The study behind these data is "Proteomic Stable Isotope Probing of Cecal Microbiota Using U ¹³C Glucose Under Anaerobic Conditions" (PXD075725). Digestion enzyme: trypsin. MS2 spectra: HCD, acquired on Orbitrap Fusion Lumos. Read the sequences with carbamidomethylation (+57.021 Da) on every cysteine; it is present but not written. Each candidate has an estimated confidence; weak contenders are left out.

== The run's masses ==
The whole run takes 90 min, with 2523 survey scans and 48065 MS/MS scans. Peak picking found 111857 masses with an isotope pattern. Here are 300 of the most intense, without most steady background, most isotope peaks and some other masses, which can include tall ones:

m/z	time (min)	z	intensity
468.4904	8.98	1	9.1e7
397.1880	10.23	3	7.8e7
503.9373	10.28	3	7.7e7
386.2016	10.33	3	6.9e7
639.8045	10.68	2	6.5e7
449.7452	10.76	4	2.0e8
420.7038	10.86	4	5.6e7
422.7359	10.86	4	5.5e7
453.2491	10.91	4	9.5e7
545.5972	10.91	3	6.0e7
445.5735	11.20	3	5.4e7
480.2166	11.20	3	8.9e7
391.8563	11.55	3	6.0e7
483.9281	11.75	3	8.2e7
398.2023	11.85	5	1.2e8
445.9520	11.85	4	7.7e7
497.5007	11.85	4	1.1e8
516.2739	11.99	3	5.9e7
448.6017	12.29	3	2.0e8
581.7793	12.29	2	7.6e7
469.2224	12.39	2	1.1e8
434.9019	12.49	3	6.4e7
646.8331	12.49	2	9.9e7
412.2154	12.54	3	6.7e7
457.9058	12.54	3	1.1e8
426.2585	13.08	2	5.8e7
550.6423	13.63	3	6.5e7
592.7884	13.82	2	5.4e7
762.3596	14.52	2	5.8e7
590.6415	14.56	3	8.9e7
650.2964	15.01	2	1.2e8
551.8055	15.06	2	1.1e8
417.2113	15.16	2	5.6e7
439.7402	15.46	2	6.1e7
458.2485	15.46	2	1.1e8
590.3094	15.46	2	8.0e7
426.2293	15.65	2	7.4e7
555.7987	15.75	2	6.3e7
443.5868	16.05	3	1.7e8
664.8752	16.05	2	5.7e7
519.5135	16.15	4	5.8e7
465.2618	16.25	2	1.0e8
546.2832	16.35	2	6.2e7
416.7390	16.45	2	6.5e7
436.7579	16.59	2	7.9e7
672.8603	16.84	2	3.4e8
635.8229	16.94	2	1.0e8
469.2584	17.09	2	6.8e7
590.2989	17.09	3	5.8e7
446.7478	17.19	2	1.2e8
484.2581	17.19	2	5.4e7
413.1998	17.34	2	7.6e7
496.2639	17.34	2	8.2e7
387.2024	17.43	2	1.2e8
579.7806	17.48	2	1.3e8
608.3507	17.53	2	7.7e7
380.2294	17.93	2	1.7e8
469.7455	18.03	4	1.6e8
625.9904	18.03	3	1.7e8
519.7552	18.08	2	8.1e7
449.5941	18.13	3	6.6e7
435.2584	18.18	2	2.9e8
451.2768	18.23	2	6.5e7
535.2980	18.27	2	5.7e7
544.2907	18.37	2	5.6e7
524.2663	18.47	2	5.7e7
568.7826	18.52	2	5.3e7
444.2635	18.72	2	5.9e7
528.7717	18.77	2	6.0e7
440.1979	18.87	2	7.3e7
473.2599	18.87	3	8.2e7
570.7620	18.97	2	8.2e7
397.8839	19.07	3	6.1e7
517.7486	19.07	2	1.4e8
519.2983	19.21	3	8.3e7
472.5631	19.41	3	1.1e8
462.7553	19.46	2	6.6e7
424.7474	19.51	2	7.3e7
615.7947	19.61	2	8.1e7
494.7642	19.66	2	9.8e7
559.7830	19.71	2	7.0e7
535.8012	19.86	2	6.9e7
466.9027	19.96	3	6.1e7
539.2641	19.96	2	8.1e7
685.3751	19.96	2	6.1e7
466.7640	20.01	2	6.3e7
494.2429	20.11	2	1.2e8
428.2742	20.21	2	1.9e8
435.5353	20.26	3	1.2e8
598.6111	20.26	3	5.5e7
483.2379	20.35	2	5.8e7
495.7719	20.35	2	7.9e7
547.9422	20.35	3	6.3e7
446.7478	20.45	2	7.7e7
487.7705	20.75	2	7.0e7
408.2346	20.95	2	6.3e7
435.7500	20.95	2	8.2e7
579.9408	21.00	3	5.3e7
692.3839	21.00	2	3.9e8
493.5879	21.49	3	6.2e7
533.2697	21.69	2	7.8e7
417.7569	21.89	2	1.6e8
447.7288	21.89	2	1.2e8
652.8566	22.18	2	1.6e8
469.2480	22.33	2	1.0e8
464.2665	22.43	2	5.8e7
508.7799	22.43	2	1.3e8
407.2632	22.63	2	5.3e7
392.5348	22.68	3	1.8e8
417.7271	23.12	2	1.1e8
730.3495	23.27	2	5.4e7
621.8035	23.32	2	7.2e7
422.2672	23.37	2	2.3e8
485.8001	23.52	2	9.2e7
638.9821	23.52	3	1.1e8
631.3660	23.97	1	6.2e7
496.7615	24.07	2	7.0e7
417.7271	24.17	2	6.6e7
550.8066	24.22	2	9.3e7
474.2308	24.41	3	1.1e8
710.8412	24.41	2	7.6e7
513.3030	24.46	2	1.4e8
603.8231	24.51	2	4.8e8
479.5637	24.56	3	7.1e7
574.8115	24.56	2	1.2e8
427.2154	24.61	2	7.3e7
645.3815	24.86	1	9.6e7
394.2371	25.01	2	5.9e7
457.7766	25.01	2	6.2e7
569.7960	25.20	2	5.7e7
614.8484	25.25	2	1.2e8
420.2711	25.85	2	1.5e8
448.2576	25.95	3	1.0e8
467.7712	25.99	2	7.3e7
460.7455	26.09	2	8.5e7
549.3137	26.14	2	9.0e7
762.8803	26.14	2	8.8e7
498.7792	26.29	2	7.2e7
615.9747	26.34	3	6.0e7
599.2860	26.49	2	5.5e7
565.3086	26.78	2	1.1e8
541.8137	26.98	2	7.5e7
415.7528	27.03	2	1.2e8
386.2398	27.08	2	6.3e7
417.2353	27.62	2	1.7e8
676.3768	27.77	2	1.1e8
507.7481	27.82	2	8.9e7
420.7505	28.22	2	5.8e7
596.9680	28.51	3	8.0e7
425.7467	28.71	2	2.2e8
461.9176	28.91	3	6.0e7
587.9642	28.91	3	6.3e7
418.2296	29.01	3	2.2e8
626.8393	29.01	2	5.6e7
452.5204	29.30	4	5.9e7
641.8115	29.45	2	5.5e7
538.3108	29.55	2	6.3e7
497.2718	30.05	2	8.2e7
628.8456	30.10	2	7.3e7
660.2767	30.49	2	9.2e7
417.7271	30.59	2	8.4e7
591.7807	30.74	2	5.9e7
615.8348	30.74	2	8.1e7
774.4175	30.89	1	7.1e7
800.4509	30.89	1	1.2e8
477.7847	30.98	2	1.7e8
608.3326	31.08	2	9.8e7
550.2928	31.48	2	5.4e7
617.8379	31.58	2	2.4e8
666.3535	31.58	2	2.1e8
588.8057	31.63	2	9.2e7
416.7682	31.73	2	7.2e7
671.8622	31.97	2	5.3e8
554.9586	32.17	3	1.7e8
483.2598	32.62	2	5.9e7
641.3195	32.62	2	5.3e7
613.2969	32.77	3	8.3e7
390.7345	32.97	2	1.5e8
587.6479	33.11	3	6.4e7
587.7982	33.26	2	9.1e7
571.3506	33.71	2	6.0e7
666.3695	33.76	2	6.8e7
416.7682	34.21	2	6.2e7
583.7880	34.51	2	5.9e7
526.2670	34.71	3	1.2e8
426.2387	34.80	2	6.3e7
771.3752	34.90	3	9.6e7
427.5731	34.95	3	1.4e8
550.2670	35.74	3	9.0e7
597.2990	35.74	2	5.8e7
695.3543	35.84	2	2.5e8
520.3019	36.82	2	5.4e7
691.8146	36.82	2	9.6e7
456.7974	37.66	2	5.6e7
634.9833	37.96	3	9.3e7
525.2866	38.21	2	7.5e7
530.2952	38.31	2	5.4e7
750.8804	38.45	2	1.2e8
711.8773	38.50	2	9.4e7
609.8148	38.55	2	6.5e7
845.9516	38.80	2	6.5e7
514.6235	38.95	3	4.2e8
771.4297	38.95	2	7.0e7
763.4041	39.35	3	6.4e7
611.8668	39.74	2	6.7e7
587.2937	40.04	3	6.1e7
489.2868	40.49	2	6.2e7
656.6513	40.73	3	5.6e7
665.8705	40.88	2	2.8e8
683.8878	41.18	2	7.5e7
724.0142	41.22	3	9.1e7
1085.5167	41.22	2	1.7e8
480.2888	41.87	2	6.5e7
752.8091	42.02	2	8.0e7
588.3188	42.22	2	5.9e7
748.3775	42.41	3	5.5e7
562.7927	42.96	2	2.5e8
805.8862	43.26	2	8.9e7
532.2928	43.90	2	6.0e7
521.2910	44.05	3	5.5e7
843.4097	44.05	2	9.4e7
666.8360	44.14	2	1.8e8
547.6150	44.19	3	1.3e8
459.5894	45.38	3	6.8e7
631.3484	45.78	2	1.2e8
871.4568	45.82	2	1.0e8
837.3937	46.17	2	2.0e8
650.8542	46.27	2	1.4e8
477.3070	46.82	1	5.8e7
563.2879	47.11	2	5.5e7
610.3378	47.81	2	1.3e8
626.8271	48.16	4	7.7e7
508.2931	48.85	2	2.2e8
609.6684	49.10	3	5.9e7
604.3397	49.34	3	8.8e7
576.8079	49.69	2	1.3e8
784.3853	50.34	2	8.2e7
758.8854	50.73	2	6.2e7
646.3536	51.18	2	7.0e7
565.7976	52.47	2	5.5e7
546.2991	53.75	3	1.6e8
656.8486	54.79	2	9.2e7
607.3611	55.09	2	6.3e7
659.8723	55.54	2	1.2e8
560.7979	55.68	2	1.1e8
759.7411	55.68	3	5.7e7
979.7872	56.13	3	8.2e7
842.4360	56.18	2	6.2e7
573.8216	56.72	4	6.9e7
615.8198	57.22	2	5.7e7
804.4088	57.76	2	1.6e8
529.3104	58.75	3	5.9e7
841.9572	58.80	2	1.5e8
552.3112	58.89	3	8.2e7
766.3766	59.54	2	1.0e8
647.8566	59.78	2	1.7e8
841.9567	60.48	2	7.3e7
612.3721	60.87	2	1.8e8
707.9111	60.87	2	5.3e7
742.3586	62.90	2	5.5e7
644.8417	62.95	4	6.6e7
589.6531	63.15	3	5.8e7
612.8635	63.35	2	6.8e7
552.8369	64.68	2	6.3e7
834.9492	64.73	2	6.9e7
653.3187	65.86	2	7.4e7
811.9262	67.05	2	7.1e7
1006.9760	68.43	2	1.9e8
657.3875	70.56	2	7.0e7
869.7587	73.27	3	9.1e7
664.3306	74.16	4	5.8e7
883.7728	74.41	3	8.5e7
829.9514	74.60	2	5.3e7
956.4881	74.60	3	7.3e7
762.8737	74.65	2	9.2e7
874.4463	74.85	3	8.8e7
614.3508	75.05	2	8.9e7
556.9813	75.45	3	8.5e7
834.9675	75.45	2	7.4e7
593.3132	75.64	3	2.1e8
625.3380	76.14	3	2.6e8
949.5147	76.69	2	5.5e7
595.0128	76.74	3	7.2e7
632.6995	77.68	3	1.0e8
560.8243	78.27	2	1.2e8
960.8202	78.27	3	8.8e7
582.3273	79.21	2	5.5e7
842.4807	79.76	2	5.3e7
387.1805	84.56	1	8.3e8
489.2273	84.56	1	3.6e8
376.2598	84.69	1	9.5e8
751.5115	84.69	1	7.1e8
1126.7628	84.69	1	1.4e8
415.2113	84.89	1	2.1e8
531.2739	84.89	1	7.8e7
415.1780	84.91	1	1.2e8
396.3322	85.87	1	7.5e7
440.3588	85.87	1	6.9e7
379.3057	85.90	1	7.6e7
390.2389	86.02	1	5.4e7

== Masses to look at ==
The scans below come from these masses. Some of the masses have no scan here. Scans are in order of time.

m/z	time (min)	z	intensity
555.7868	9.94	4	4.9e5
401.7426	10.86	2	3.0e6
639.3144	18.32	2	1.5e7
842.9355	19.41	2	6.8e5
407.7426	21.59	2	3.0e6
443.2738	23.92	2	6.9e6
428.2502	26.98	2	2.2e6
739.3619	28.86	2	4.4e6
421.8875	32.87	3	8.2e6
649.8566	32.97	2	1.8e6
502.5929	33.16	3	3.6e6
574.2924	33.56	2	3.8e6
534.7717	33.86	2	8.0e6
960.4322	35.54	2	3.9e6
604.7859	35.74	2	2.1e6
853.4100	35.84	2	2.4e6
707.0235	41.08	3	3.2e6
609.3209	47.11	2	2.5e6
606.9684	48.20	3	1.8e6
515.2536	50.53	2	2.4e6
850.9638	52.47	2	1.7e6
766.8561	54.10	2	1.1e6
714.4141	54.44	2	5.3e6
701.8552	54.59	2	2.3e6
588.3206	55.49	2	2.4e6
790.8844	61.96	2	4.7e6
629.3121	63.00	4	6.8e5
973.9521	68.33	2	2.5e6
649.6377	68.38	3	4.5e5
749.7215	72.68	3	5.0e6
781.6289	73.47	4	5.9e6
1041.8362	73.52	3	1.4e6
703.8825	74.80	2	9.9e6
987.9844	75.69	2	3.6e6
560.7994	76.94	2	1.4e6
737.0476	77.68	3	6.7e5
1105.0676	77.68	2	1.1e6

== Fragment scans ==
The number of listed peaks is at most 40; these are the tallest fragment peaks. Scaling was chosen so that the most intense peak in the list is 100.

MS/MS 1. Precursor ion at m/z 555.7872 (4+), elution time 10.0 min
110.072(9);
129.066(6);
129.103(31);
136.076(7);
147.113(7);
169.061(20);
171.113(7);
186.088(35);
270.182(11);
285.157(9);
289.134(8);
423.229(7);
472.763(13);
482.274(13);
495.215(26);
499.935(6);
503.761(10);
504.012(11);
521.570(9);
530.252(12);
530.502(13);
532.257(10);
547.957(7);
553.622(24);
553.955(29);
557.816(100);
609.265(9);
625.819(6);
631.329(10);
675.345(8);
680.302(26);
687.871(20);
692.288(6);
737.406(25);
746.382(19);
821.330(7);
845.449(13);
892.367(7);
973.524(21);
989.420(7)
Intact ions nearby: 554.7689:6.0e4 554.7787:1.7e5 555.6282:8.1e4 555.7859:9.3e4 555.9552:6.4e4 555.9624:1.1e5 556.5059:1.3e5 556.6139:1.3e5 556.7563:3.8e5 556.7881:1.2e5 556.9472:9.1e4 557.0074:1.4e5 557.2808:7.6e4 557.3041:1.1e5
Ranked matches: no reliable match

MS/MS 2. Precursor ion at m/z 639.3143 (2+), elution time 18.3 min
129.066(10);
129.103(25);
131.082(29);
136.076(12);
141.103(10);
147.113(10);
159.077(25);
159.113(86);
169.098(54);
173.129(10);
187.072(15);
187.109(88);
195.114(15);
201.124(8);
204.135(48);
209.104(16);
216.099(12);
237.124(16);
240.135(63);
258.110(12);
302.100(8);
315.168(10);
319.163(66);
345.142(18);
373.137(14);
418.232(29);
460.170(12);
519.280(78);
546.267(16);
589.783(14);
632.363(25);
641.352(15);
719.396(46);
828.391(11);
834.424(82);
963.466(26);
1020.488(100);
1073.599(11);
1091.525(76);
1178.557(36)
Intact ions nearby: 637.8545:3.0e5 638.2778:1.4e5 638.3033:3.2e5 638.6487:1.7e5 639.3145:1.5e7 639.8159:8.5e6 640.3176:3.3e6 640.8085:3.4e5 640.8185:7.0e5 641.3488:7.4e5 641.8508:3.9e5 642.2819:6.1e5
Ranked matches:
* VTGGEDSITVDGK [likely]
Peak assignments: y1 = 147.11 | y2 = 204.14 | y3 = 319.16 | y4 = 418.23 | y5 = 519.28 | y6 = 632.36 | y7 = 719.40 | y8 = 834.42 | y9 = 963.47 | y10 = 1020.49 | y12 = 1178.56 | y12²⁺ = 589.78 | b2 = 201.12 | b4 = 315.17 | y1-H2O = 129.10 | y2-NH3 = 187.11 | b3-H2O = 240.14 | a2 = 173.13 | internal TG-CO = 131.08 | internal TG = 159.08 | internal GE = 187.07 | internal TGG = 216.10 | internal GED = 302.10 | internal TGGE = 345.14

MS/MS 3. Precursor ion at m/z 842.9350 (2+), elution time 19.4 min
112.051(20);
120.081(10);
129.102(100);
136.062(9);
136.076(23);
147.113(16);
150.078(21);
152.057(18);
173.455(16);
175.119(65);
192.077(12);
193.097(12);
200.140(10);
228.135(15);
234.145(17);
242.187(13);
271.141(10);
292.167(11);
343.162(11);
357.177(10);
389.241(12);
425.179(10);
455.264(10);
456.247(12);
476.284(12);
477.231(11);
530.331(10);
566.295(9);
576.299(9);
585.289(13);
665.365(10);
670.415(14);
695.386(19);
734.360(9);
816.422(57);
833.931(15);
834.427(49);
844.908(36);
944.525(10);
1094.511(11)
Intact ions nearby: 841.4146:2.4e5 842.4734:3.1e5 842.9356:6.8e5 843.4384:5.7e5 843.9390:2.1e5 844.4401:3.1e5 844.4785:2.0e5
Ranked matches:
* YKFNSTREEIIER [possible]
Peak assignments: y1 = 175.12 | y4 = 530.33 | y7 = 944.53 | b2 = 292.17 | precursor-H2O²⁺ = 833.93 | precursor-NH3²⁺ = 834.43 | F immonium = 120.08 | Y immonium = 136.08

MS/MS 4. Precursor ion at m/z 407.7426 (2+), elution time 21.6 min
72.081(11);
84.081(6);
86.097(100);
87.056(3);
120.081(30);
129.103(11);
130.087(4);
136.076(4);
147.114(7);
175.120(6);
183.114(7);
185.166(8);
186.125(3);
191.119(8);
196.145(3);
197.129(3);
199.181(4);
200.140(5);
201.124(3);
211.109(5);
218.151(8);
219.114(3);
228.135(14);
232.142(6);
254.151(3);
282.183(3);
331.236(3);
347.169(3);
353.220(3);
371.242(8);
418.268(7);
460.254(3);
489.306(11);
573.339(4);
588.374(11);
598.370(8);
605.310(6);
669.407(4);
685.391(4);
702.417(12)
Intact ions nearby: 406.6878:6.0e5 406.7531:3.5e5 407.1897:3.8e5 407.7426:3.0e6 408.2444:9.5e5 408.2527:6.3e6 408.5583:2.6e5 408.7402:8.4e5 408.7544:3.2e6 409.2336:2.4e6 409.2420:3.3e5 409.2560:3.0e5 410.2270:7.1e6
Ranked matches:
* QLLLDGR [likely]
Peak assignments: y1 = 175.12 | y2 = 232.14 | y3 = 347.17 | y4 = 460.25 | y5 = 573.34 | L/I immonium = 86.10

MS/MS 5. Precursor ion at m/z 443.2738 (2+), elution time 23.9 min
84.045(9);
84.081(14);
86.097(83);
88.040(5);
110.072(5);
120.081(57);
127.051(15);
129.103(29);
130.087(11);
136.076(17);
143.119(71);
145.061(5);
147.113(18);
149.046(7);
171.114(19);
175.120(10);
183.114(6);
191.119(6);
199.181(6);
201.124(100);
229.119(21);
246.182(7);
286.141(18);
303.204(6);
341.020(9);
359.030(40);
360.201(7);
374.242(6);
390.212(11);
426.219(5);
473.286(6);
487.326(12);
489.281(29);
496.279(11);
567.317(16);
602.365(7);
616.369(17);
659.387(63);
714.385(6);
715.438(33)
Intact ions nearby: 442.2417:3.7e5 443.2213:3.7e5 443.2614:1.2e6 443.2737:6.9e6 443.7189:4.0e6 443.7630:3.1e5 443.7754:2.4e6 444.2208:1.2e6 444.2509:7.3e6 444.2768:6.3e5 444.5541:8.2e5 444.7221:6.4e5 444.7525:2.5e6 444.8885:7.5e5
Ranked matches: unassigned

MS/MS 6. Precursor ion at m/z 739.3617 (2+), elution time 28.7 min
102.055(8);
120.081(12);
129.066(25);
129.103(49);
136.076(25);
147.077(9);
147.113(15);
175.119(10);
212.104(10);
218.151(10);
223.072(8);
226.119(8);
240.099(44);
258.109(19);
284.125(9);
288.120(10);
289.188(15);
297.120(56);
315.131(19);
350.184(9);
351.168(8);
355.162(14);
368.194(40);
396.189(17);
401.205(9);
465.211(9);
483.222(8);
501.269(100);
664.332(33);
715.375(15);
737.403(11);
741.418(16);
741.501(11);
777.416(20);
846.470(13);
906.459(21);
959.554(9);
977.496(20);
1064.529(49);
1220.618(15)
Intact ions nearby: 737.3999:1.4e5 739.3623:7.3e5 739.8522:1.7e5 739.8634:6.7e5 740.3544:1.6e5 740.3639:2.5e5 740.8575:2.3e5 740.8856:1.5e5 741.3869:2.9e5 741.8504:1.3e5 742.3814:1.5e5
Ranked matches:
* EQGVSAELYPDAAK [confident]
Peak assignments: y1 = 147.11 | y2 = 218.15 | y3 = 289.19 | y5 = 501.27 | y6 = 664.33 | y7 = 777.42 | y8 = 906.46 | y9 = 977.50 | y10 = 1064.53 | y12 = 1220.62 | b2 = 258.11 | b3 = 315.13 | y1-H2O = 129.10 | b2-H2O = 240.10 | b3-H2O = 297.12 | b4-H2O = 396.19 | b5-H2O = 483.22 | a1 = 102.06 | internal PDA = 284.13 | internal SAE = 288.12 | internal PDAA = 355.16 | internal SAEL = 401.21 | Y immonium = 136.08

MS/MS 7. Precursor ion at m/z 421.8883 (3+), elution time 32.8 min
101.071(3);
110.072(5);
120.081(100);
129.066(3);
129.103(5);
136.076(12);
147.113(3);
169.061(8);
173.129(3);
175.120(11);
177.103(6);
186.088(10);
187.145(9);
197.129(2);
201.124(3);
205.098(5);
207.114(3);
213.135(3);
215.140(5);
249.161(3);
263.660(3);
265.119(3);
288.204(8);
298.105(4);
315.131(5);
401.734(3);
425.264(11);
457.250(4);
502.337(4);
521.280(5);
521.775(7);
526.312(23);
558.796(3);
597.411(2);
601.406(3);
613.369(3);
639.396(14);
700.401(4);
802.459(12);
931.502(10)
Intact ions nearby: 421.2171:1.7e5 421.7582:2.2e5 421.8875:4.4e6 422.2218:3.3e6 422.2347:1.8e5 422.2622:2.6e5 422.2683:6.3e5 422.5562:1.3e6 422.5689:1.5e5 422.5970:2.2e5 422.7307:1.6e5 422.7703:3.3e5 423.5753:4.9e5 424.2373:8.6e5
Ranked matches:
* FGQEYLTHLR [confident]
Peak assignments: y1 = 175.12 | y2 = 288.20 | y3 = 425.26 | y3²⁺ = 213.14 | y4 = 526.31 | y4²⁺ = 263.66 | y5 = 639.40 | y6 = 802.46 | y6²⁺ = 401.73 | y7 = 931.50 | y9²⁺ = 558.80 | b2 = 205.10 | y7-H2O²⁺ = 457.25 | y8-H2O²⁺ = 521.28 | y8-NH3²⁺ = 521.78 | a2 = 177.10 | internal GQ = 186.09 | internal LT-CO = 187.15 | internal LT-H2O = 197.13 | internal LT = 215.14 | internal GQE = 315.13 | Q immonium = 101.07 | H immonium = 110.07 | F immonium = 120.08 | Y immonium = 136.08

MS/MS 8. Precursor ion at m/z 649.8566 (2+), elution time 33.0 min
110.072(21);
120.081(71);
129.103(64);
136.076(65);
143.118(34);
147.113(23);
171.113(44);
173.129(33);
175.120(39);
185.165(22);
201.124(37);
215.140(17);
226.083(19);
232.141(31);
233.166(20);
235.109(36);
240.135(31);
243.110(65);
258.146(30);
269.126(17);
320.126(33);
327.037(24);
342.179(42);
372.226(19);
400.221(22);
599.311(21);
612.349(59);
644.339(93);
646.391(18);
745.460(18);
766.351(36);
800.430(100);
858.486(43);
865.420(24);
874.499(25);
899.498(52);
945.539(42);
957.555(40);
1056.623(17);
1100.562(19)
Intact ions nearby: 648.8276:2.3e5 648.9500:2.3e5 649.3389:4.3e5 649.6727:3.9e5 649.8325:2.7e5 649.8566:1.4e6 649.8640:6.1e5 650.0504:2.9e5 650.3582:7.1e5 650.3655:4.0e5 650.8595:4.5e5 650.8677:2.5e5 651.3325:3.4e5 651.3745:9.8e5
Ranked matches:
* GATGLVGVPVTDGR [probable]
Peak assignments: y1 = 175.12 | y2 = 232.14 | y6 = 644.34 | y8 = 800.43 | y9 = 899.50 | b5 = 400.22 | y13-H2O²⁺ = 612.35 | b4-H2O = 269.13 | a5 = 372.23

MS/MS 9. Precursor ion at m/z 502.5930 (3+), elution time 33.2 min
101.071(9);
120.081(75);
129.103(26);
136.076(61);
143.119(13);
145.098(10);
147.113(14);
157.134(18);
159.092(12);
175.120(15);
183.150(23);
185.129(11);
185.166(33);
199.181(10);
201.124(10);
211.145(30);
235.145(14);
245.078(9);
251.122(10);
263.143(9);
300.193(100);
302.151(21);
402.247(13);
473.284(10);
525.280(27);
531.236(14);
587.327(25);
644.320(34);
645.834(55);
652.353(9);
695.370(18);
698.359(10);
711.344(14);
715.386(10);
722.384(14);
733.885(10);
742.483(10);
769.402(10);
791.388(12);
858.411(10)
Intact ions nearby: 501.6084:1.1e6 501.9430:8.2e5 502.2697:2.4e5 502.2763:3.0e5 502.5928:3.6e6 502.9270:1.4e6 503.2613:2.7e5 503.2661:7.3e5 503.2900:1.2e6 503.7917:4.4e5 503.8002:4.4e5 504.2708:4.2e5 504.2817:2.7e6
Ranked matches:
* NREMLFQNALNR [confident]
Peak assignments: y1 = 175.12 | y3 = 402.25 | y4 = 473.28 | y5 = 587.33 | y6 = 715.39 | b4 = 531.24 | b5 = 644.32 | b6 = 791.39 | y6-NH3 = 698.36 | Q immonium = 101.07 | F immonium = 120.08

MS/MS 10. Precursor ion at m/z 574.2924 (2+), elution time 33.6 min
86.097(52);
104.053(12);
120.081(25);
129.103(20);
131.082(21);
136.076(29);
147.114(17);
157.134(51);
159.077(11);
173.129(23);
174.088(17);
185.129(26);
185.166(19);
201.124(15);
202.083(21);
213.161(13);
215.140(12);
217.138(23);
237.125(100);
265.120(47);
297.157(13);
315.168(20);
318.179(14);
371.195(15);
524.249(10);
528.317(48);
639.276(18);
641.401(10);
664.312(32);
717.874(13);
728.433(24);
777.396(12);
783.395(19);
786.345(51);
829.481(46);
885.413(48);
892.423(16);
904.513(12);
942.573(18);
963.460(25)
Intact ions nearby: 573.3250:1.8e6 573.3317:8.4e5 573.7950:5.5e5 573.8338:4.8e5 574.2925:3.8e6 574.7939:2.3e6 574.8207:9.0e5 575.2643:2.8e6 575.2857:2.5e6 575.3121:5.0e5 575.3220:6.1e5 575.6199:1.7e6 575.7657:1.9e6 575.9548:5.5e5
Ranked matches:
* ALADITECVR [probable]
Peak assignments: y5 = 664.31 | y6 = 777.40 | y7 = 892.42 | y8 = 963.46 | b2 = 185.13 | b4 = 371.20 | a2 = 157.13 | L/I immonium = 86.10

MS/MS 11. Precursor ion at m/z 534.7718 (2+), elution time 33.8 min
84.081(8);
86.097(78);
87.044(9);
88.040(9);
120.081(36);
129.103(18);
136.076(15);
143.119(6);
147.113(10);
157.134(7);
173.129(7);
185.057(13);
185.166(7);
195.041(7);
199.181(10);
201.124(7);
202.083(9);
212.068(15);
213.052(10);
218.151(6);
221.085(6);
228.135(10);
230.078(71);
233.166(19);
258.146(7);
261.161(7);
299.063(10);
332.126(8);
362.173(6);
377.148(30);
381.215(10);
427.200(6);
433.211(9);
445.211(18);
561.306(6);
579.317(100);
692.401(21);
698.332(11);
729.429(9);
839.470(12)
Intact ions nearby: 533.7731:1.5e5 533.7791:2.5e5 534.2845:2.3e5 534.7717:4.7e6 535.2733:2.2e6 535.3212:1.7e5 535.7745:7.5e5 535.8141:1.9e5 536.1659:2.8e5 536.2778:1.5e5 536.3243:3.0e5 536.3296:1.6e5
Ranked matches:
* DNFIPTYAK [confident]
Peak assignments: y1 = 147.11 | y2 = 218.15 | y3 = 381.22 | y5 = 579.32 | y6 = 692.40 | y7 = 839.47 | b2 = 230.08 | b3 = 377.15 | y1-H2O = 129.10 | y2-NH3 = 201.12 | y5-H2O = 561.31 | b2-H2O = 212.07 | b2-NH3 = 213.05 | a1 = 88.04 | a2 = 202.08 | internal FI-CO = 233.17 | internal FI = 261.16 | internal PTY = 362.17 | internal PTYA = 433.21 | K-NH3 immonium = 84.08 | L/I immonium = 86.10 | F immonium = 120.08 | Y immonium = 136.08

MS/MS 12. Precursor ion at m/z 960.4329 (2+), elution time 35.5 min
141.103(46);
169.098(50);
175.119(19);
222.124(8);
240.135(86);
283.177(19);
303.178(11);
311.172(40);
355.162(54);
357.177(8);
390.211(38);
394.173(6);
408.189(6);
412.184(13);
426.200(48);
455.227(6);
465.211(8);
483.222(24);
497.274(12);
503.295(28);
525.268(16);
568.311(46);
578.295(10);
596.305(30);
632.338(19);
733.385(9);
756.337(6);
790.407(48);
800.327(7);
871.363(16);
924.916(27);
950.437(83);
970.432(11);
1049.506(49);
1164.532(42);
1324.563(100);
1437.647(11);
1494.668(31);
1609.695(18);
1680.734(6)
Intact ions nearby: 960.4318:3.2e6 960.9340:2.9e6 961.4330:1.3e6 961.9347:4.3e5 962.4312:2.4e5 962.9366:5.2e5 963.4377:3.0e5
Ranked matches:
* APAAEGICD[Methyl]ACGTELSQR [possible]
* APAAE[Methyl]GICDACGTELSQR [unlikely]
Localization is not certain.
Peak assignments for the leading candidate: y1 = 175.12 | y2 = 303.18 | y3 = 390.21 | y4 = 503.30 | y5 = 632.34 | y6 = 733.39 | y7 = 790.41 | y8 = 950.44 | y14 = 1609.70 | y15 = 1680.73 | y17²⁺ = 924.92 | b2 = 169.10 | b3 = 240.14 | b4 = 311.17 | b10 = 970.43 | b3-H2O = 222.12 | a2 = 141.10 | a4 = 283.18 | internal PAAEG = 426.20

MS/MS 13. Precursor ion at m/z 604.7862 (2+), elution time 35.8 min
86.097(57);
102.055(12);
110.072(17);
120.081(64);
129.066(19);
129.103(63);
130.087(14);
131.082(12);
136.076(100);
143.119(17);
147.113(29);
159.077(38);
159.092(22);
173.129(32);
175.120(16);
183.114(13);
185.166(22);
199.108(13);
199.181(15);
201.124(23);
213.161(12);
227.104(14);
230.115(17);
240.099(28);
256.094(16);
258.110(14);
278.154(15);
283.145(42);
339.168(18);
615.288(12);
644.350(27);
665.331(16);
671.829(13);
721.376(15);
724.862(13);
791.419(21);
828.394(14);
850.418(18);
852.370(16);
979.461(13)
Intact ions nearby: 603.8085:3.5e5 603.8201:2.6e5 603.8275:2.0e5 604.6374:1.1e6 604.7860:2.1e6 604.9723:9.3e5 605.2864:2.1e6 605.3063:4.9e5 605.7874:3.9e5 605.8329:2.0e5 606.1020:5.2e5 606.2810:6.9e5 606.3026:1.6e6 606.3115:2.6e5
Ranked matches:
* TGAEEIQAMMK [confident]
Peak assignments: y1 = 147.11 | y2 = 278.15 | y6 = 721.38 | y7 = 850.42 | y8 = 979.46 | b2 = 159.08 | b3 = 230.12 | y1-H2O = 129.10 | y1-NH3 = 130.09 | a2 = 131.08 | internal GAE-H2O = 240.10 | internal GAE = 258.11 | L/I immonium = 86.10 | E immonium = 102.06

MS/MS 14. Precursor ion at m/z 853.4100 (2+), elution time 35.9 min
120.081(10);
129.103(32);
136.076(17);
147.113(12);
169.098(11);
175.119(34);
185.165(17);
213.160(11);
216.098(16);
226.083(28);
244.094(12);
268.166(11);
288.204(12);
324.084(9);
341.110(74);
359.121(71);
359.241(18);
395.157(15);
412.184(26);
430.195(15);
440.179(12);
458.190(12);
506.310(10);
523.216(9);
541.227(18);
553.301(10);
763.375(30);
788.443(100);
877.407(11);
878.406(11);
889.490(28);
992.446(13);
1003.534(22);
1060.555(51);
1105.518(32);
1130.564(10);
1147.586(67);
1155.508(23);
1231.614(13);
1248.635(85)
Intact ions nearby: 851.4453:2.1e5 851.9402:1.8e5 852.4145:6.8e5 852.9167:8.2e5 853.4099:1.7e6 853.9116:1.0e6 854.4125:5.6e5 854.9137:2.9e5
Ranked matches:
* ENDVTSGNTPANFAIR [confident]
Peak assignments: y1 = 175.12 | y2 = 288.20 | y3 = 359.24 | y4 = 506.31 | y7 = 788.44 | y8 = 889.49 | y9 = 1003.53 | y10 = 1060.56 | y11 = 1147.59 | y12 = 1248.64 | b2 = 244.09 | b3 = 359.12 | b4 = 458.19 | y11-NH3 = 1130.56 | y12-NH3 = 1231.61 | b2-H2O = 226.08 | b3-H2O = 341.11 | b4-H2O = 440.18 | b5-H2O = 541.23 | a2 = 216.10 | a4 = 430.20 | internal PA = 169.10 | F immonium = 120.08

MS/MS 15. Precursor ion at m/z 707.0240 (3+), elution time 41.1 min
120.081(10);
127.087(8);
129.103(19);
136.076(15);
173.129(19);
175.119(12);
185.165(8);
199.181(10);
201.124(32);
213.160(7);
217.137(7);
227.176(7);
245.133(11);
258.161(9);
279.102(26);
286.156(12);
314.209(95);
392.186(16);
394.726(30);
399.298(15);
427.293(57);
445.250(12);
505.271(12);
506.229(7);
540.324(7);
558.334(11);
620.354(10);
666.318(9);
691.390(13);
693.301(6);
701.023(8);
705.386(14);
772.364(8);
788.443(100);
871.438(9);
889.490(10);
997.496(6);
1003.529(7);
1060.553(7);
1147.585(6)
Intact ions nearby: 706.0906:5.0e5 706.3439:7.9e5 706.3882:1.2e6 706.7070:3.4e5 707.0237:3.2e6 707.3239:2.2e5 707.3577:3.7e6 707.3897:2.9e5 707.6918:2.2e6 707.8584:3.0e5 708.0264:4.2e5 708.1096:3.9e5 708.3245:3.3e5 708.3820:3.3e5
Relative to scan 14, the neutral mass is about 413.24 Da heavier. Shared peaks include scan 14's y1, y7, y8, y9, y10 and y11. Shifted by that mass: scan 14's b3 to 772.36 (b6 here), b4 to 871.44 (b7 here).
Ranked matches:
* VWKENDVTSGNTPANFAIR [confident]
Peak assignments: y1 = 175.12 | y5 = 620.35 | y6 = 691.39 | y7 = 788.44 | y7²⁺ = 394.73 | y8 = 889.49 | y8²⁺ = 445.25 | y9 = 1003.53 | y10 = 1060.55 | y11 = 1147.59 | b2 = 286.16 | b6 = 772.36 | b7 = 871.44 | b12²⁺ = 666.32 | a2 = 258.16 | precursor-H2O³⁺ = 701.02 | F immonium = 120.08

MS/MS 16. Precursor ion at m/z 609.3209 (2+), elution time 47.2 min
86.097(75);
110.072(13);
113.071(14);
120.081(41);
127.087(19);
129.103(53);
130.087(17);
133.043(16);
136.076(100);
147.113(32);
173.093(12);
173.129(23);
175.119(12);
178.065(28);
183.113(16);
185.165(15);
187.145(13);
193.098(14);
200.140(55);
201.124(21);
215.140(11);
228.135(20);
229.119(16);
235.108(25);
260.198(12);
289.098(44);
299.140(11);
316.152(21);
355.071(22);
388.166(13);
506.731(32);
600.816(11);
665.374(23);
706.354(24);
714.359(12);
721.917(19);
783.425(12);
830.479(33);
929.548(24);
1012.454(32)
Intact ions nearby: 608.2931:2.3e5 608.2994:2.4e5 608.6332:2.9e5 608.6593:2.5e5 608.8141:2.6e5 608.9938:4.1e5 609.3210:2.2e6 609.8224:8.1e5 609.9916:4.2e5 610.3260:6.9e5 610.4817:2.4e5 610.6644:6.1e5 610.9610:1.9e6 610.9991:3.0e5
Ranked matches:
* CQVGEWVLVK [probable]
Peak assignments: y1 = 147.11 | y7 = 830.48 | y8 = 929.55 | b2 = 289.10 | b3 = 388.17 | y1-H2O = 129.10 | y1-NH3 = 130.09 | a1 = 133.04 | precursor-NH3²⁺ = 600.82 | L/I immonium = 86.10

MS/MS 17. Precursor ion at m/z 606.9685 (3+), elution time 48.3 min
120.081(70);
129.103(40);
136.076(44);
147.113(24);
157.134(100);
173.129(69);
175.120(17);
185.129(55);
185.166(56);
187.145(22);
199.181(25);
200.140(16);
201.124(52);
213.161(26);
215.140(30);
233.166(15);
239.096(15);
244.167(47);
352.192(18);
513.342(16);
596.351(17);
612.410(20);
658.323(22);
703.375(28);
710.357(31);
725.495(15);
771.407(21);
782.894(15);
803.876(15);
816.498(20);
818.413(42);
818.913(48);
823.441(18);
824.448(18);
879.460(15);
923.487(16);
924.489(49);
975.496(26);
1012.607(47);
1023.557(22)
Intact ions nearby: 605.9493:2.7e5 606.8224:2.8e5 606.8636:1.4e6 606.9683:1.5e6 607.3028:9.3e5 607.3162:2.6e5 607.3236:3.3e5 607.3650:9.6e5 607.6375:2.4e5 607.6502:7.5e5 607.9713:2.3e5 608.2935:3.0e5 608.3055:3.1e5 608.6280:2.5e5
Ranked matches:
* IVNSFDGDFSYDALKK [possible]
Peak assignments: y1 = 147.11 | y7 = 824.45 | y14²⁺ = 803.88 | b2 = 213.16 | y1-H2O = 129.10 | b6-H2O = 658.32 | a2 = 185.17 | F immonium = 120.08 | Y immonium = 136.08
Probably mixed in: VTGTEIVGLVPK/2 at m/z 606.86, with b2 = 201.12 | y2 = 244.17 | y5 = 513.34 | y6 = 612.41 | y7 = 725.50 | y10 = 1012.61

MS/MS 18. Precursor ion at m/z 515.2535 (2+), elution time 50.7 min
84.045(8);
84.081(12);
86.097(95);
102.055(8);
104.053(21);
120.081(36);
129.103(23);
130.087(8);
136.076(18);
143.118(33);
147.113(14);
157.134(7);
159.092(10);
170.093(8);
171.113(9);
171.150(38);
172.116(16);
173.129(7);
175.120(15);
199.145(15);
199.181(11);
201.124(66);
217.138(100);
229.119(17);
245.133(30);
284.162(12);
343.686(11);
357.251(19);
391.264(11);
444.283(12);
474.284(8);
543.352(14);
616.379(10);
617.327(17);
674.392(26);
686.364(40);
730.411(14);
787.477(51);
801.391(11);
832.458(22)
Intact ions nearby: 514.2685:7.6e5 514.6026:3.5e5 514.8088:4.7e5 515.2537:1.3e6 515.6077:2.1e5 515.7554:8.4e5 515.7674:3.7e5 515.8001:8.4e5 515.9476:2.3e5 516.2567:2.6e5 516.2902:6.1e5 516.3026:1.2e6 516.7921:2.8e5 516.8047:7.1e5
Ranked matches:
* DLDPDLWR [confident]
Peak assignments: y1 = 175.12 | y3 = 474.28 | y5 = 686.36 | y5²⁺ = 343.69 | y6 = 801.39 | b2 = 229.12 | a2 = 201.12 | L/I immonium = 86.10 | W immonium = 159.09

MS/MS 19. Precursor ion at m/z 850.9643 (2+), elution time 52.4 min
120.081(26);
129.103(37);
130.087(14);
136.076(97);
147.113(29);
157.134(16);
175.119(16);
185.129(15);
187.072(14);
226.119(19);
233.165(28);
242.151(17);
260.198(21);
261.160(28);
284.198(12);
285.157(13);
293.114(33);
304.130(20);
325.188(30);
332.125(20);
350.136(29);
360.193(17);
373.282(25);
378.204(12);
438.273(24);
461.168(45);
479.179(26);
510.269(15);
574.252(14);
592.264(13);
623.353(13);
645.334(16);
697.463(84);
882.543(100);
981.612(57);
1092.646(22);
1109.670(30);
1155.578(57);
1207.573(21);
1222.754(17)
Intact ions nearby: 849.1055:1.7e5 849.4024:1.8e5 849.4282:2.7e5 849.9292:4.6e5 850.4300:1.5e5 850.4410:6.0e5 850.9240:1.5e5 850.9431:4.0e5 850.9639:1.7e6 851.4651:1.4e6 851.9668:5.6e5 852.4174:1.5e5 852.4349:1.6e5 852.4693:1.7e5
Ranked matches:
* EGYELQVGQPQVIIK [confident]
Peak assignments: y1 = 147.11 | y2 = 260.20 | y3 = 373.28 | y6 = 697.46 | y8 = 882.54 | y9 = 981.61 | y10 = 1109.67 | y11 = 1222.75 | b2 = 187.07 | b3 = 350.14 | b4 = 479.18 | b5 = 592.26 | y1-H2O = 129.10 | y1-NH3 = 130.09 | y10-NH3 = 1092.65 | b3-H2O = 332.13 | b4-H2O = 461.17 | b5-H2O = 574.25 | internal QP = 226.12 | internal LQ = 242.15 | internal QVG = 285.16 | internal YE = 293.11 | internal PQV = 325.19 | internal PQVI = 438.27 | Y immonium = 136.08

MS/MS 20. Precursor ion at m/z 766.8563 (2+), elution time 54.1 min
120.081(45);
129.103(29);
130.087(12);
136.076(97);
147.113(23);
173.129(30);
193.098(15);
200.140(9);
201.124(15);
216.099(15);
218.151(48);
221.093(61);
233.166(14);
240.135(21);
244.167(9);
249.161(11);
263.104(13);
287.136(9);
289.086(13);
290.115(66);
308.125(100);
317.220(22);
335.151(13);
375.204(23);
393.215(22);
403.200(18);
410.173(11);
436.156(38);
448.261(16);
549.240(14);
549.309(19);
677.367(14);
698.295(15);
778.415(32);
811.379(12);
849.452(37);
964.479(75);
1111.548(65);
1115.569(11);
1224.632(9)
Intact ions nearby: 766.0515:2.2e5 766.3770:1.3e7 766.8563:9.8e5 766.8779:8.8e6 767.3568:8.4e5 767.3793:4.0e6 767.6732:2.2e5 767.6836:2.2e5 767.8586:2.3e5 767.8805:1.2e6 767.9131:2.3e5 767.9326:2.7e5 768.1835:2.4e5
Ranked matches:
* GSATYELIFTDCR [probable]
Peak assignments: y2 = 335.15 | y5 = 698.30 | y6 = 811.38 | b3 = 216.10 | b9-H2O = 964.48 | F immonium = 120.08 | Y immonium = 136.08

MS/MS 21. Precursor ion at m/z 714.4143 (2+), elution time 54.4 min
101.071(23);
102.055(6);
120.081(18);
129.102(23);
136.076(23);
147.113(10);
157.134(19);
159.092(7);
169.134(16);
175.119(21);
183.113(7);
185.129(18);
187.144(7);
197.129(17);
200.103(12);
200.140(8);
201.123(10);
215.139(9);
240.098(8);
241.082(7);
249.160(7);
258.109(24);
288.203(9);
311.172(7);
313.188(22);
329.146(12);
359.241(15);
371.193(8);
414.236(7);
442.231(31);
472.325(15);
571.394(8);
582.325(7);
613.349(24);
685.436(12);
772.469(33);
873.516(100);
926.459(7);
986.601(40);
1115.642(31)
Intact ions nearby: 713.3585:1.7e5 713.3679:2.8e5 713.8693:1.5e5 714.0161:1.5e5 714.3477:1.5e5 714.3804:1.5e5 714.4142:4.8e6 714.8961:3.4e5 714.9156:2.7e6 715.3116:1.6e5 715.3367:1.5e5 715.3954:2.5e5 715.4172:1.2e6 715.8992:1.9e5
Ranked matches:
* LAQEITSNVLALR [confident]
Peak assignments: y1 = 175.12 | y2 = 288.20 | y3 = 359.24 | y4 = 472.33 | y5 = 571.39 | y6 = 685.44 | y7 = 772.47 | y8 = 873.52 | y9 = 986.60 | y10 = 1115.64 | b2 = 185.13 | b3 = 313.19 | b4 = 442.23 | y11-H2O²⁺ = 613.35 | a2 = 157.13 | a4 = 414.24 | internal IT-CO = 187.14 | internal IT-H2O = 197.13 | internal AQ = 200.10 | internal IT = 215.14 | internal QE-H2O = 240.10 | internal QE = 258.11 | internal AQE = 329.15 | internal QEI = 371.19 | Q immonium = 101.07 | E immonium = 102.06

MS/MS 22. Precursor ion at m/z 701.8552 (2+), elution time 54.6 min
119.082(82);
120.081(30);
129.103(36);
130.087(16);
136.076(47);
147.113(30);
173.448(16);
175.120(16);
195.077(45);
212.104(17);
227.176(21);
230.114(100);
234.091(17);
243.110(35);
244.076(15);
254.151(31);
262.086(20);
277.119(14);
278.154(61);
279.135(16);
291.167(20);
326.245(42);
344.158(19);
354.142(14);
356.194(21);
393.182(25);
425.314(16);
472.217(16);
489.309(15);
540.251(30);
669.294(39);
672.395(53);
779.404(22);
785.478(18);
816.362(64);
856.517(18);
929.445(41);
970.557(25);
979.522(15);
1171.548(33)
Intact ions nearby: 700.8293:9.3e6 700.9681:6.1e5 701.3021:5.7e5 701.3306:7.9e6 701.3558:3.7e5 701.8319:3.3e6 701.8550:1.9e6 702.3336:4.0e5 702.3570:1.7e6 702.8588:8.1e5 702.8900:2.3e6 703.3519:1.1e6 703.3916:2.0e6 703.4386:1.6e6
Ranked matches:
* CTLTGYFVAVSGK [probable]
Peak assignments: y1 = 147.11 | y3 = 291.17 | b2 = 262.09 | y1-H2O = 129.10 | y1-NH3 = 130.09 | b2-H2O = 244.08 | a2 = 234.09 | F immonium = 120.08 | Y immonium = 136.08
Probably mixed in: TQNQLFEFDMK/2 at m/z 700.83, with b2 = 230.11 | y2 = 278.15 | b3 = 344.16 | y3 = 393.18 | b4 = 472.22 | y4 = 540.25 | y5 = 669.29 | y6 = 816.36 | y7 = 929.45 | y9 = 1171.55

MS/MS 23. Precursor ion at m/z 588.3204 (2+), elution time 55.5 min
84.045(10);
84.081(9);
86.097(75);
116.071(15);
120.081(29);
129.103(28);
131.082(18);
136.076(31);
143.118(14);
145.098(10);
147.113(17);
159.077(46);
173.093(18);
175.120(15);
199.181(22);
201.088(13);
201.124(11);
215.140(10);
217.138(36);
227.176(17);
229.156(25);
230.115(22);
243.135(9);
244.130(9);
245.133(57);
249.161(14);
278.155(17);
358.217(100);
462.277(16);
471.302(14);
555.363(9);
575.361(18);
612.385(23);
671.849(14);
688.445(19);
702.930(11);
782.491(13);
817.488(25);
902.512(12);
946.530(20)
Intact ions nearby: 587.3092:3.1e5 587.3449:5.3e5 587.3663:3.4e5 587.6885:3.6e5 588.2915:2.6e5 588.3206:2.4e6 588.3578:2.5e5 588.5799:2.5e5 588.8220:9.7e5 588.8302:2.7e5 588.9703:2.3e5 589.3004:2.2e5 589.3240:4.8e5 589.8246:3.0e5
Ranked matches: not identified

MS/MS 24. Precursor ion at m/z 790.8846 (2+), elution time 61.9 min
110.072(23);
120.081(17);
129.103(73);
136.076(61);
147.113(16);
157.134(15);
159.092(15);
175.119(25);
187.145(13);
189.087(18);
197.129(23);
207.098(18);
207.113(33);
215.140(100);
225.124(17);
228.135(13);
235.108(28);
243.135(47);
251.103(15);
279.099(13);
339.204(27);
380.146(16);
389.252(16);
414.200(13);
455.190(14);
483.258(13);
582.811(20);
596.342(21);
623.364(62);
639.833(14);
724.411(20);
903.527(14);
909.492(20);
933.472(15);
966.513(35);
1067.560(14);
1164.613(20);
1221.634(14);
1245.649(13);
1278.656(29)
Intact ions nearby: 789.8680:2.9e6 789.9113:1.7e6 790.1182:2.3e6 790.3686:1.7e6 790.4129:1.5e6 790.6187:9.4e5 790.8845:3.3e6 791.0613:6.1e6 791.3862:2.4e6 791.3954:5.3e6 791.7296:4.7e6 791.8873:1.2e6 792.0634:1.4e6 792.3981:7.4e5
Ranked matches:
* ALNDYAPIQSGIMST [possible]
Peak assignments: y2 = 207.10 | y9 = 933.47 | b4 = 414.20 | y2-H2O = 189.09 | a2 = 157.13 | Y immonium = 136.08

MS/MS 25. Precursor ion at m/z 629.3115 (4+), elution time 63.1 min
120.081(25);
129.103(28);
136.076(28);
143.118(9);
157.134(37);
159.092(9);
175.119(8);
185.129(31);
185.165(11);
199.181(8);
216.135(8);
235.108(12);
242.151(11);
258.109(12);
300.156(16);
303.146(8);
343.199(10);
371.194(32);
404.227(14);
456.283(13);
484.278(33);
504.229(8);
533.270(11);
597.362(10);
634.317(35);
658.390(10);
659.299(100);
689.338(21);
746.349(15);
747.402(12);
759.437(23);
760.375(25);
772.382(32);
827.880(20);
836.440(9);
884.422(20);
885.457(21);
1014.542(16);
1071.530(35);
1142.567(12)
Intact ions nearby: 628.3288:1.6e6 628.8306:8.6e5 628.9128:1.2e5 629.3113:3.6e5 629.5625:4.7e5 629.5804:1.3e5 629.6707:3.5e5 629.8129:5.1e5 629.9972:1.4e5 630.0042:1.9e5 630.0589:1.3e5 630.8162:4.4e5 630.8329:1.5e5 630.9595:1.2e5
Ranked matches:
* WKDFTGLRNEEDYLITETGAR [probable]
Peak assignments: y1 = 175.12 | y4 = 404.23 | y5 = 533.27 | y6 = 634.32 | y7 = 747.40 | b12²⁺ = 746.35 | b13²⁺ = 827.88 | b14²⁺ = 884.42 | F immonium = 120.08 | Y immonium = 136.08 | W immonium = 159.09

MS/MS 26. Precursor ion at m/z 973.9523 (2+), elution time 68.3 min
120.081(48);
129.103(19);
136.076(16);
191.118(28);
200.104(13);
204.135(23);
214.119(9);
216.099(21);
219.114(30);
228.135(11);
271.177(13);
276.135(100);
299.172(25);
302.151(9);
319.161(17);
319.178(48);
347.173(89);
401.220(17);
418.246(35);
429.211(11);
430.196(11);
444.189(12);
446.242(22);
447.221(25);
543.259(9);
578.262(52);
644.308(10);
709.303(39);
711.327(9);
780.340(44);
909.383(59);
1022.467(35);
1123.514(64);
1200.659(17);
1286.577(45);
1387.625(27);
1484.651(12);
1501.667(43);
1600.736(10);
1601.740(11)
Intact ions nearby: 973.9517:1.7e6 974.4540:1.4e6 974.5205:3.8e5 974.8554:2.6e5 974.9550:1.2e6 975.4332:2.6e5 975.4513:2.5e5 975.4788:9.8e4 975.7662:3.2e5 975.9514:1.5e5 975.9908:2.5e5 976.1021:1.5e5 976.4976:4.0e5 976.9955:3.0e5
Ranked matches:
* FAGAVNTYTIEAMMQDGK [confident]
Peak assignments: y2 = 204.14 | y3 = 319.16 | y4 = 447.22 | y5 = 578.26 | y6 = 709.30 | y7 = 780.34 | y8 = 909.38 | y9 = 1022.47 | y10 = 1123.51 | y11 = 1286.58 | y12 = 1387.63 | y13 = 1501.67 | y14 = 1600.74 | b2 = 219.11 | b3 = 276.14 | b4 = 347.17 | b5 = 446.24 | y1-H2O = 129.10 | y4-H2O = 429.21 | y4-NH3 = 430.20 | y13-NH3 = 1484.65 | b6-NH3 = 543.26 | b7-NH3 = 644.31 | a2 = 191.12 | a4 = 319.18 | a5 = 418.25 | internal AGA = 200.10 | internal VN = 214.12 | internal NT = 216.10 | internal GAV = 228.14 | internal AGAV = 299.17 | F immonium = 120.08 | Y immonium = 136.08 | y14+i = 1601.74

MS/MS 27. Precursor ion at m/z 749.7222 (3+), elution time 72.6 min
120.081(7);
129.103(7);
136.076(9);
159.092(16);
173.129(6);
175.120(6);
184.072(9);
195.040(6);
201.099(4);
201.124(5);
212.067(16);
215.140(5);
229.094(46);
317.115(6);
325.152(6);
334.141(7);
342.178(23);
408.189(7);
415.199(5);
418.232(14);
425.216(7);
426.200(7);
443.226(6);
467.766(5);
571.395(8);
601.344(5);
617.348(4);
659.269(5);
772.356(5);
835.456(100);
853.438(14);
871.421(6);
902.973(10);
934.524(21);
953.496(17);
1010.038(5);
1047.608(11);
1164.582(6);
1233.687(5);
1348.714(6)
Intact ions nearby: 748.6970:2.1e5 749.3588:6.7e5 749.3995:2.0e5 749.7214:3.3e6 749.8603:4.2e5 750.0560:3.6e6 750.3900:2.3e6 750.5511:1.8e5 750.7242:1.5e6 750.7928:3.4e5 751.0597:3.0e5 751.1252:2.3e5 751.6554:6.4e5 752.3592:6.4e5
Ranked matches:
* NNLTVDEIDWLVPHQANLR [confident]
Peak assignments: y1 = 175.12 | y5 = 601.34 | y7 = 835.46 | y7²⁺ = 418.23 | y8 = 934.52 | y8²⁺ = 467.77 | y9 = 1047.61 | y10 = 1233.69 | y10²⁺ = 617.35 | y11 = 1348.71 | y14²⁺ = 853.44 | y15²⁺ = 902.97 | y16²⁺ = 953.50 | y17²⁺ = 1010.04 | b2 = 229.09 | b3 = 342.18 | b4 = 443.23 | b2-NH3 = 212.07 | b3-NH3 = 325.15 | b4-H2O = 425.22 | b4-NH3 = 426.20 | a2 = 201.10 | internal TV-CO = 173.13 | internal TV = 201.12 | internal LT = 215.14 | internal IDW = 415.20 | W immonium = 159.09

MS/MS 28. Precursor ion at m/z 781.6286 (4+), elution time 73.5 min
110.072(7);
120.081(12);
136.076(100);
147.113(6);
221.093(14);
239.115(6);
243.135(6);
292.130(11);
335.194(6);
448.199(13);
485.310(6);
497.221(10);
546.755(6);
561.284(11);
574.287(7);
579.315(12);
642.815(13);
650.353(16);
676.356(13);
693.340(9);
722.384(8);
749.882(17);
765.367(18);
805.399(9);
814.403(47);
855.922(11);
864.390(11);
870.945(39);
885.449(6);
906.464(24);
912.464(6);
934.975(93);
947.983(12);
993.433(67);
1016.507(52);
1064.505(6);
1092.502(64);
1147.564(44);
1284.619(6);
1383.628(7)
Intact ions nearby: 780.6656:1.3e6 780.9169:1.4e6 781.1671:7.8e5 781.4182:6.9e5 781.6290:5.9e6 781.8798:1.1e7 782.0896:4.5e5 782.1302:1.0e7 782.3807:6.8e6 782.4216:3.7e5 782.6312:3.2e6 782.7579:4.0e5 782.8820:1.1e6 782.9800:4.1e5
Ranked matches:
* FYHISTDEVYGALELTHPEGVDAPFSTK [confident]
Peak assignments: y1 = 147.11 | y3 = 335.19 | y5 = 579.32 | y6 = 650.35 | y11 = 1147.56 | y11²⁺ = 574.29 | y12 = 1284.62 | y12²⁺ = 642.82 | y13²⁺ = 693.34 | y14²⁺ = 749.88 | y15²⁺ = 814.40 | y16²⁺ = 870.95 | y17²⁺ = 906.46 | y18²⁺ = 934.98 | y19²⁺ = 1016.51 | b3 = 448.20 | b4 = 561.28 | b7 = 864.39 | b8 = 993.43 | b8²⁺ = 497.22 | b9 = 1092.50 | b9²⁺ = 546.76 | b12 = 1383.63 | y15-H2O²⁺ = 805.40 | a9 = 1064.51 | internal YG = 221.09 | internal TH = 239.12 | internal LE = 243.14 | internal YGA = 292.13 | H immonium = 110.07 | F immonium = 120.08 | Y immonium = 136.08

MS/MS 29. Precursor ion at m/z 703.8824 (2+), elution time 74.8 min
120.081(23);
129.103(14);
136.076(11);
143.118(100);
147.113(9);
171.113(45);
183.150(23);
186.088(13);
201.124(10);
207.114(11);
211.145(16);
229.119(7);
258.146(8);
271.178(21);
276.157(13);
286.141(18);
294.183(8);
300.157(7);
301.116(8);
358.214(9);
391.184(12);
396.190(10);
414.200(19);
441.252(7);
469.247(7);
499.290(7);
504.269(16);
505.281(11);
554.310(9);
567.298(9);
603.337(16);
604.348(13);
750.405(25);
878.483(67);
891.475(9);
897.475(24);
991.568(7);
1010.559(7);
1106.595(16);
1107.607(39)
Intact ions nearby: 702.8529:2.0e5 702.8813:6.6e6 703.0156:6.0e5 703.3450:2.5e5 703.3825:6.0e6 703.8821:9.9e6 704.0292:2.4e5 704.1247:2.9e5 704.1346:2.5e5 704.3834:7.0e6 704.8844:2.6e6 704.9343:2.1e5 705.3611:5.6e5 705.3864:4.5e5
Ranked matches:
* AVEPLFFVIDEK [confident]
Peak assignments: y1 = 147.11 | y2 = 276.16 | y3 = 391.18 | y4 = 504.27 | y5 = 603.34 | y6 = 750.41 | y7 = 897.48 | y8 = 1010.56 | y9 = 1107.61 | y9²⁺ = 554.31 | b2 = 171.11 | b3 = 300.16 | y1-H2O = 129.10 | y2-H2O = 258.15 | a2 = 143.12 | internal PL-CO = 183.15 | internal VE-CO = 201.12 | internal PL = 211.15 | internal VE = 229.12 | internal PLF = 358.21 | internal PLFF = 505.28 | internal PLFFV = 604.35 | F immonium = 120.08

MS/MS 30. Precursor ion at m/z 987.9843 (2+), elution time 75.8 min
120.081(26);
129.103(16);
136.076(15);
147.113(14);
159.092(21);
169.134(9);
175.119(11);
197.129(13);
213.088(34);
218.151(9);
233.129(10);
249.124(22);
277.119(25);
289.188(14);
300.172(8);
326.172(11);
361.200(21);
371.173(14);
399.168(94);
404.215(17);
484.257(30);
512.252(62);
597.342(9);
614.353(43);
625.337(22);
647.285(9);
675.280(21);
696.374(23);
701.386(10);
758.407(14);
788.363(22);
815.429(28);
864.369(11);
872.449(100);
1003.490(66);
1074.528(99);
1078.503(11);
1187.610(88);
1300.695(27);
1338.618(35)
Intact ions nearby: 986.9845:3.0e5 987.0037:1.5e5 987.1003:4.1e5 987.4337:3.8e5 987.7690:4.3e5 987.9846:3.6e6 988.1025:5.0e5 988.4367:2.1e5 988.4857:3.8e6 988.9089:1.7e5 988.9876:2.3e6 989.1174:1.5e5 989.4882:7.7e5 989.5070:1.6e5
Ranked matches:
* FEPDWIIAMGGGSPIDAAK [confident]
Peak assignments: y1 = 147.11 | y2 = 218.15 | y3 = 289.19 | y4 = 404.22 | y6 = 614.35 | y7 = 701.39 | y8 = 758.41 | y9 = 815.43 | y10 = 872.45 | y11 = 1003.49 | y12 = 1074.53 | y13 = 1187.61 | y14 = 1300.70 | b2 = 277.12 | b5 = 675.28 | b6 = 788.36 | y1-H2O = 129.10 | a2 = 249.12 | a5 = 647.29 | internal PD = 213.09 | internal WI = 300.17 | internal PID = 326.17 | internal PDW = 399.17 | internal PDWI = 512.25 | internal PDWII = 625.34 | internal PDWIIA = 696.37 | F immonium = 120.08 | W immonium = 159.09

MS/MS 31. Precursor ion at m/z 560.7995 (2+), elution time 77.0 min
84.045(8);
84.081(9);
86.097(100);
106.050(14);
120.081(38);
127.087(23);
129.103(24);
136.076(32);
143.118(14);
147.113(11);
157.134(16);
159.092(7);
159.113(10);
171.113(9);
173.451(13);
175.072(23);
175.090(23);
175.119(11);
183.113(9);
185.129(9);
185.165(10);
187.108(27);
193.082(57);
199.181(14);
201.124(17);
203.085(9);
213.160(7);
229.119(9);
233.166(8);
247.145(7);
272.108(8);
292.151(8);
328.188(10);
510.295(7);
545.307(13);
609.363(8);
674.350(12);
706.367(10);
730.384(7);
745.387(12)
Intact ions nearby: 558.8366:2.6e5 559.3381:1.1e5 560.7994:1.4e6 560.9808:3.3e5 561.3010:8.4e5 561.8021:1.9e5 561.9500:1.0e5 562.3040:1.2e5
Ranked matches:
* AMSVLDLVVSS [confident]
Peak assignments: y1 = 106.05 | y2 = 193.08 | y3 = 292.15 | b2 = 203.09 | b7 = 730.38 | y2-H2O = 175.07 | b3-H2O = 272.11 | a2 = 175.09 | internal VLD = 328.19 | L/I immonium = 86.10

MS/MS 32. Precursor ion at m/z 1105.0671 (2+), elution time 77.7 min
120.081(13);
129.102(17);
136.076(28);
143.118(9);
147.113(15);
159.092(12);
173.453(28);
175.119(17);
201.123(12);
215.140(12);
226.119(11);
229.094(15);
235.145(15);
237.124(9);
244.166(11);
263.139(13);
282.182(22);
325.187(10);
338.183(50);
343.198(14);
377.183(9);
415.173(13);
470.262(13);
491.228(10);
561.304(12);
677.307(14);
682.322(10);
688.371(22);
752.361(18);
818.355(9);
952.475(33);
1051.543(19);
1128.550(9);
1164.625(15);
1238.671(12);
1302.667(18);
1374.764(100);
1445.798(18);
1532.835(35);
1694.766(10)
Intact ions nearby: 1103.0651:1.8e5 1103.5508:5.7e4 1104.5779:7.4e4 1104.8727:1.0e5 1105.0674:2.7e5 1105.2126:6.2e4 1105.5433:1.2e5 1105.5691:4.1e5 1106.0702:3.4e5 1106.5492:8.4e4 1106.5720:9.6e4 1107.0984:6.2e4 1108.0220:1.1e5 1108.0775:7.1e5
Ranked matches:
* YVNNWSAPILVTVGELDYR [confident]
Peak assignments: y1 = 175.12 | y2 = 338.18 | y6 = 752.36 | y8 = 952.48 | y9 = 1051.54 | y10 = 1164.63 | y12 = 1374.76 | y13 = 1445.80 | y14 = 1532.84 | b2 = 263.14 | b3 = 377.18 | b4 = 491.23 | b5 = 677.31 | b7-NH3 = 818.36 | a2 = 235.15 | internal VT = 201.12 | internal NN = 229.09 | internal API = 282.18 | internal NNW = 415.17 | Y immonium = 136.08 | W immonium = 159.09

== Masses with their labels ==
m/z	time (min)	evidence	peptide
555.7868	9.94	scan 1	not assigned
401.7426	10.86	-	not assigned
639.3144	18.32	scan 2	VTGGEDSITVDGK (uncertain)
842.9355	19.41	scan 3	YKFNSTREEIIER (uncertain)
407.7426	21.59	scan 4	QLLLDGR (uncertain)
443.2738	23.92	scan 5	not assigned
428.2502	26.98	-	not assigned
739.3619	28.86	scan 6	EQGVSAELYPDAAK
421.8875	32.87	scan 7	FGQEYLTHLR
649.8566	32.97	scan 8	GATGLVGVPVTDGR
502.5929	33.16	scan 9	NREMLFQNALNR
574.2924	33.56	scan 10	ALADITECVR
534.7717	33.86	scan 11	DNFIPTYAK
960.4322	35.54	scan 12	APAAEGICD[Methyl]ACGTELSQR (site uncertain)
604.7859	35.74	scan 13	TGAEEIQAMMK
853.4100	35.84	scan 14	ENDVTSGNTPANFAIR
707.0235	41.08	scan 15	VWKENDVTSGNTPANFAIR
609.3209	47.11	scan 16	CQVGEWVLVK
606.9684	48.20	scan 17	IVNSFDGDFSYDALKK (uncertain)
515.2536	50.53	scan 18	DLDPDLWR
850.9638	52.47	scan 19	EGYELQVGQPQVIIK
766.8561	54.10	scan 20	GSATYELIFTDCR
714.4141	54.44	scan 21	LAQEITSNVLALR
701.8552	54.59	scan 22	CTLTGYFVAVSGK
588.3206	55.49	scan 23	not assigned
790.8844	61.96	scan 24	ALNDYAPIQSGIMST (uncertain)
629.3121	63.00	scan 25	WKDFTGLRNEEDYLITETGAR
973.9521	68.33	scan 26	FAGAVNTYTIEAMMQDGK
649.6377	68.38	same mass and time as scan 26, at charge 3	FAGAVNTYTIEAMMQDGK
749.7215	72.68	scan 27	NNLTVDEIDWLVPHQANLR
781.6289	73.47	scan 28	FYHISTDEVYGALELTHPEGVDAPFSTK
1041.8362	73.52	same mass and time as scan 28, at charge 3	FYHISTDEVYGALELTHPEGVDAPFSTK
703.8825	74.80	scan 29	AVEPLFFVIDEK
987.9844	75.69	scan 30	FEPDWIIAMGGGSPIDAAK
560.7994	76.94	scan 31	AMSVLDLVVSS
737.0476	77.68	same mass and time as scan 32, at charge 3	YVNNWSAPILVTVGELDYR
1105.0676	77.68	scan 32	YVNNWSAPILVTVGELDYR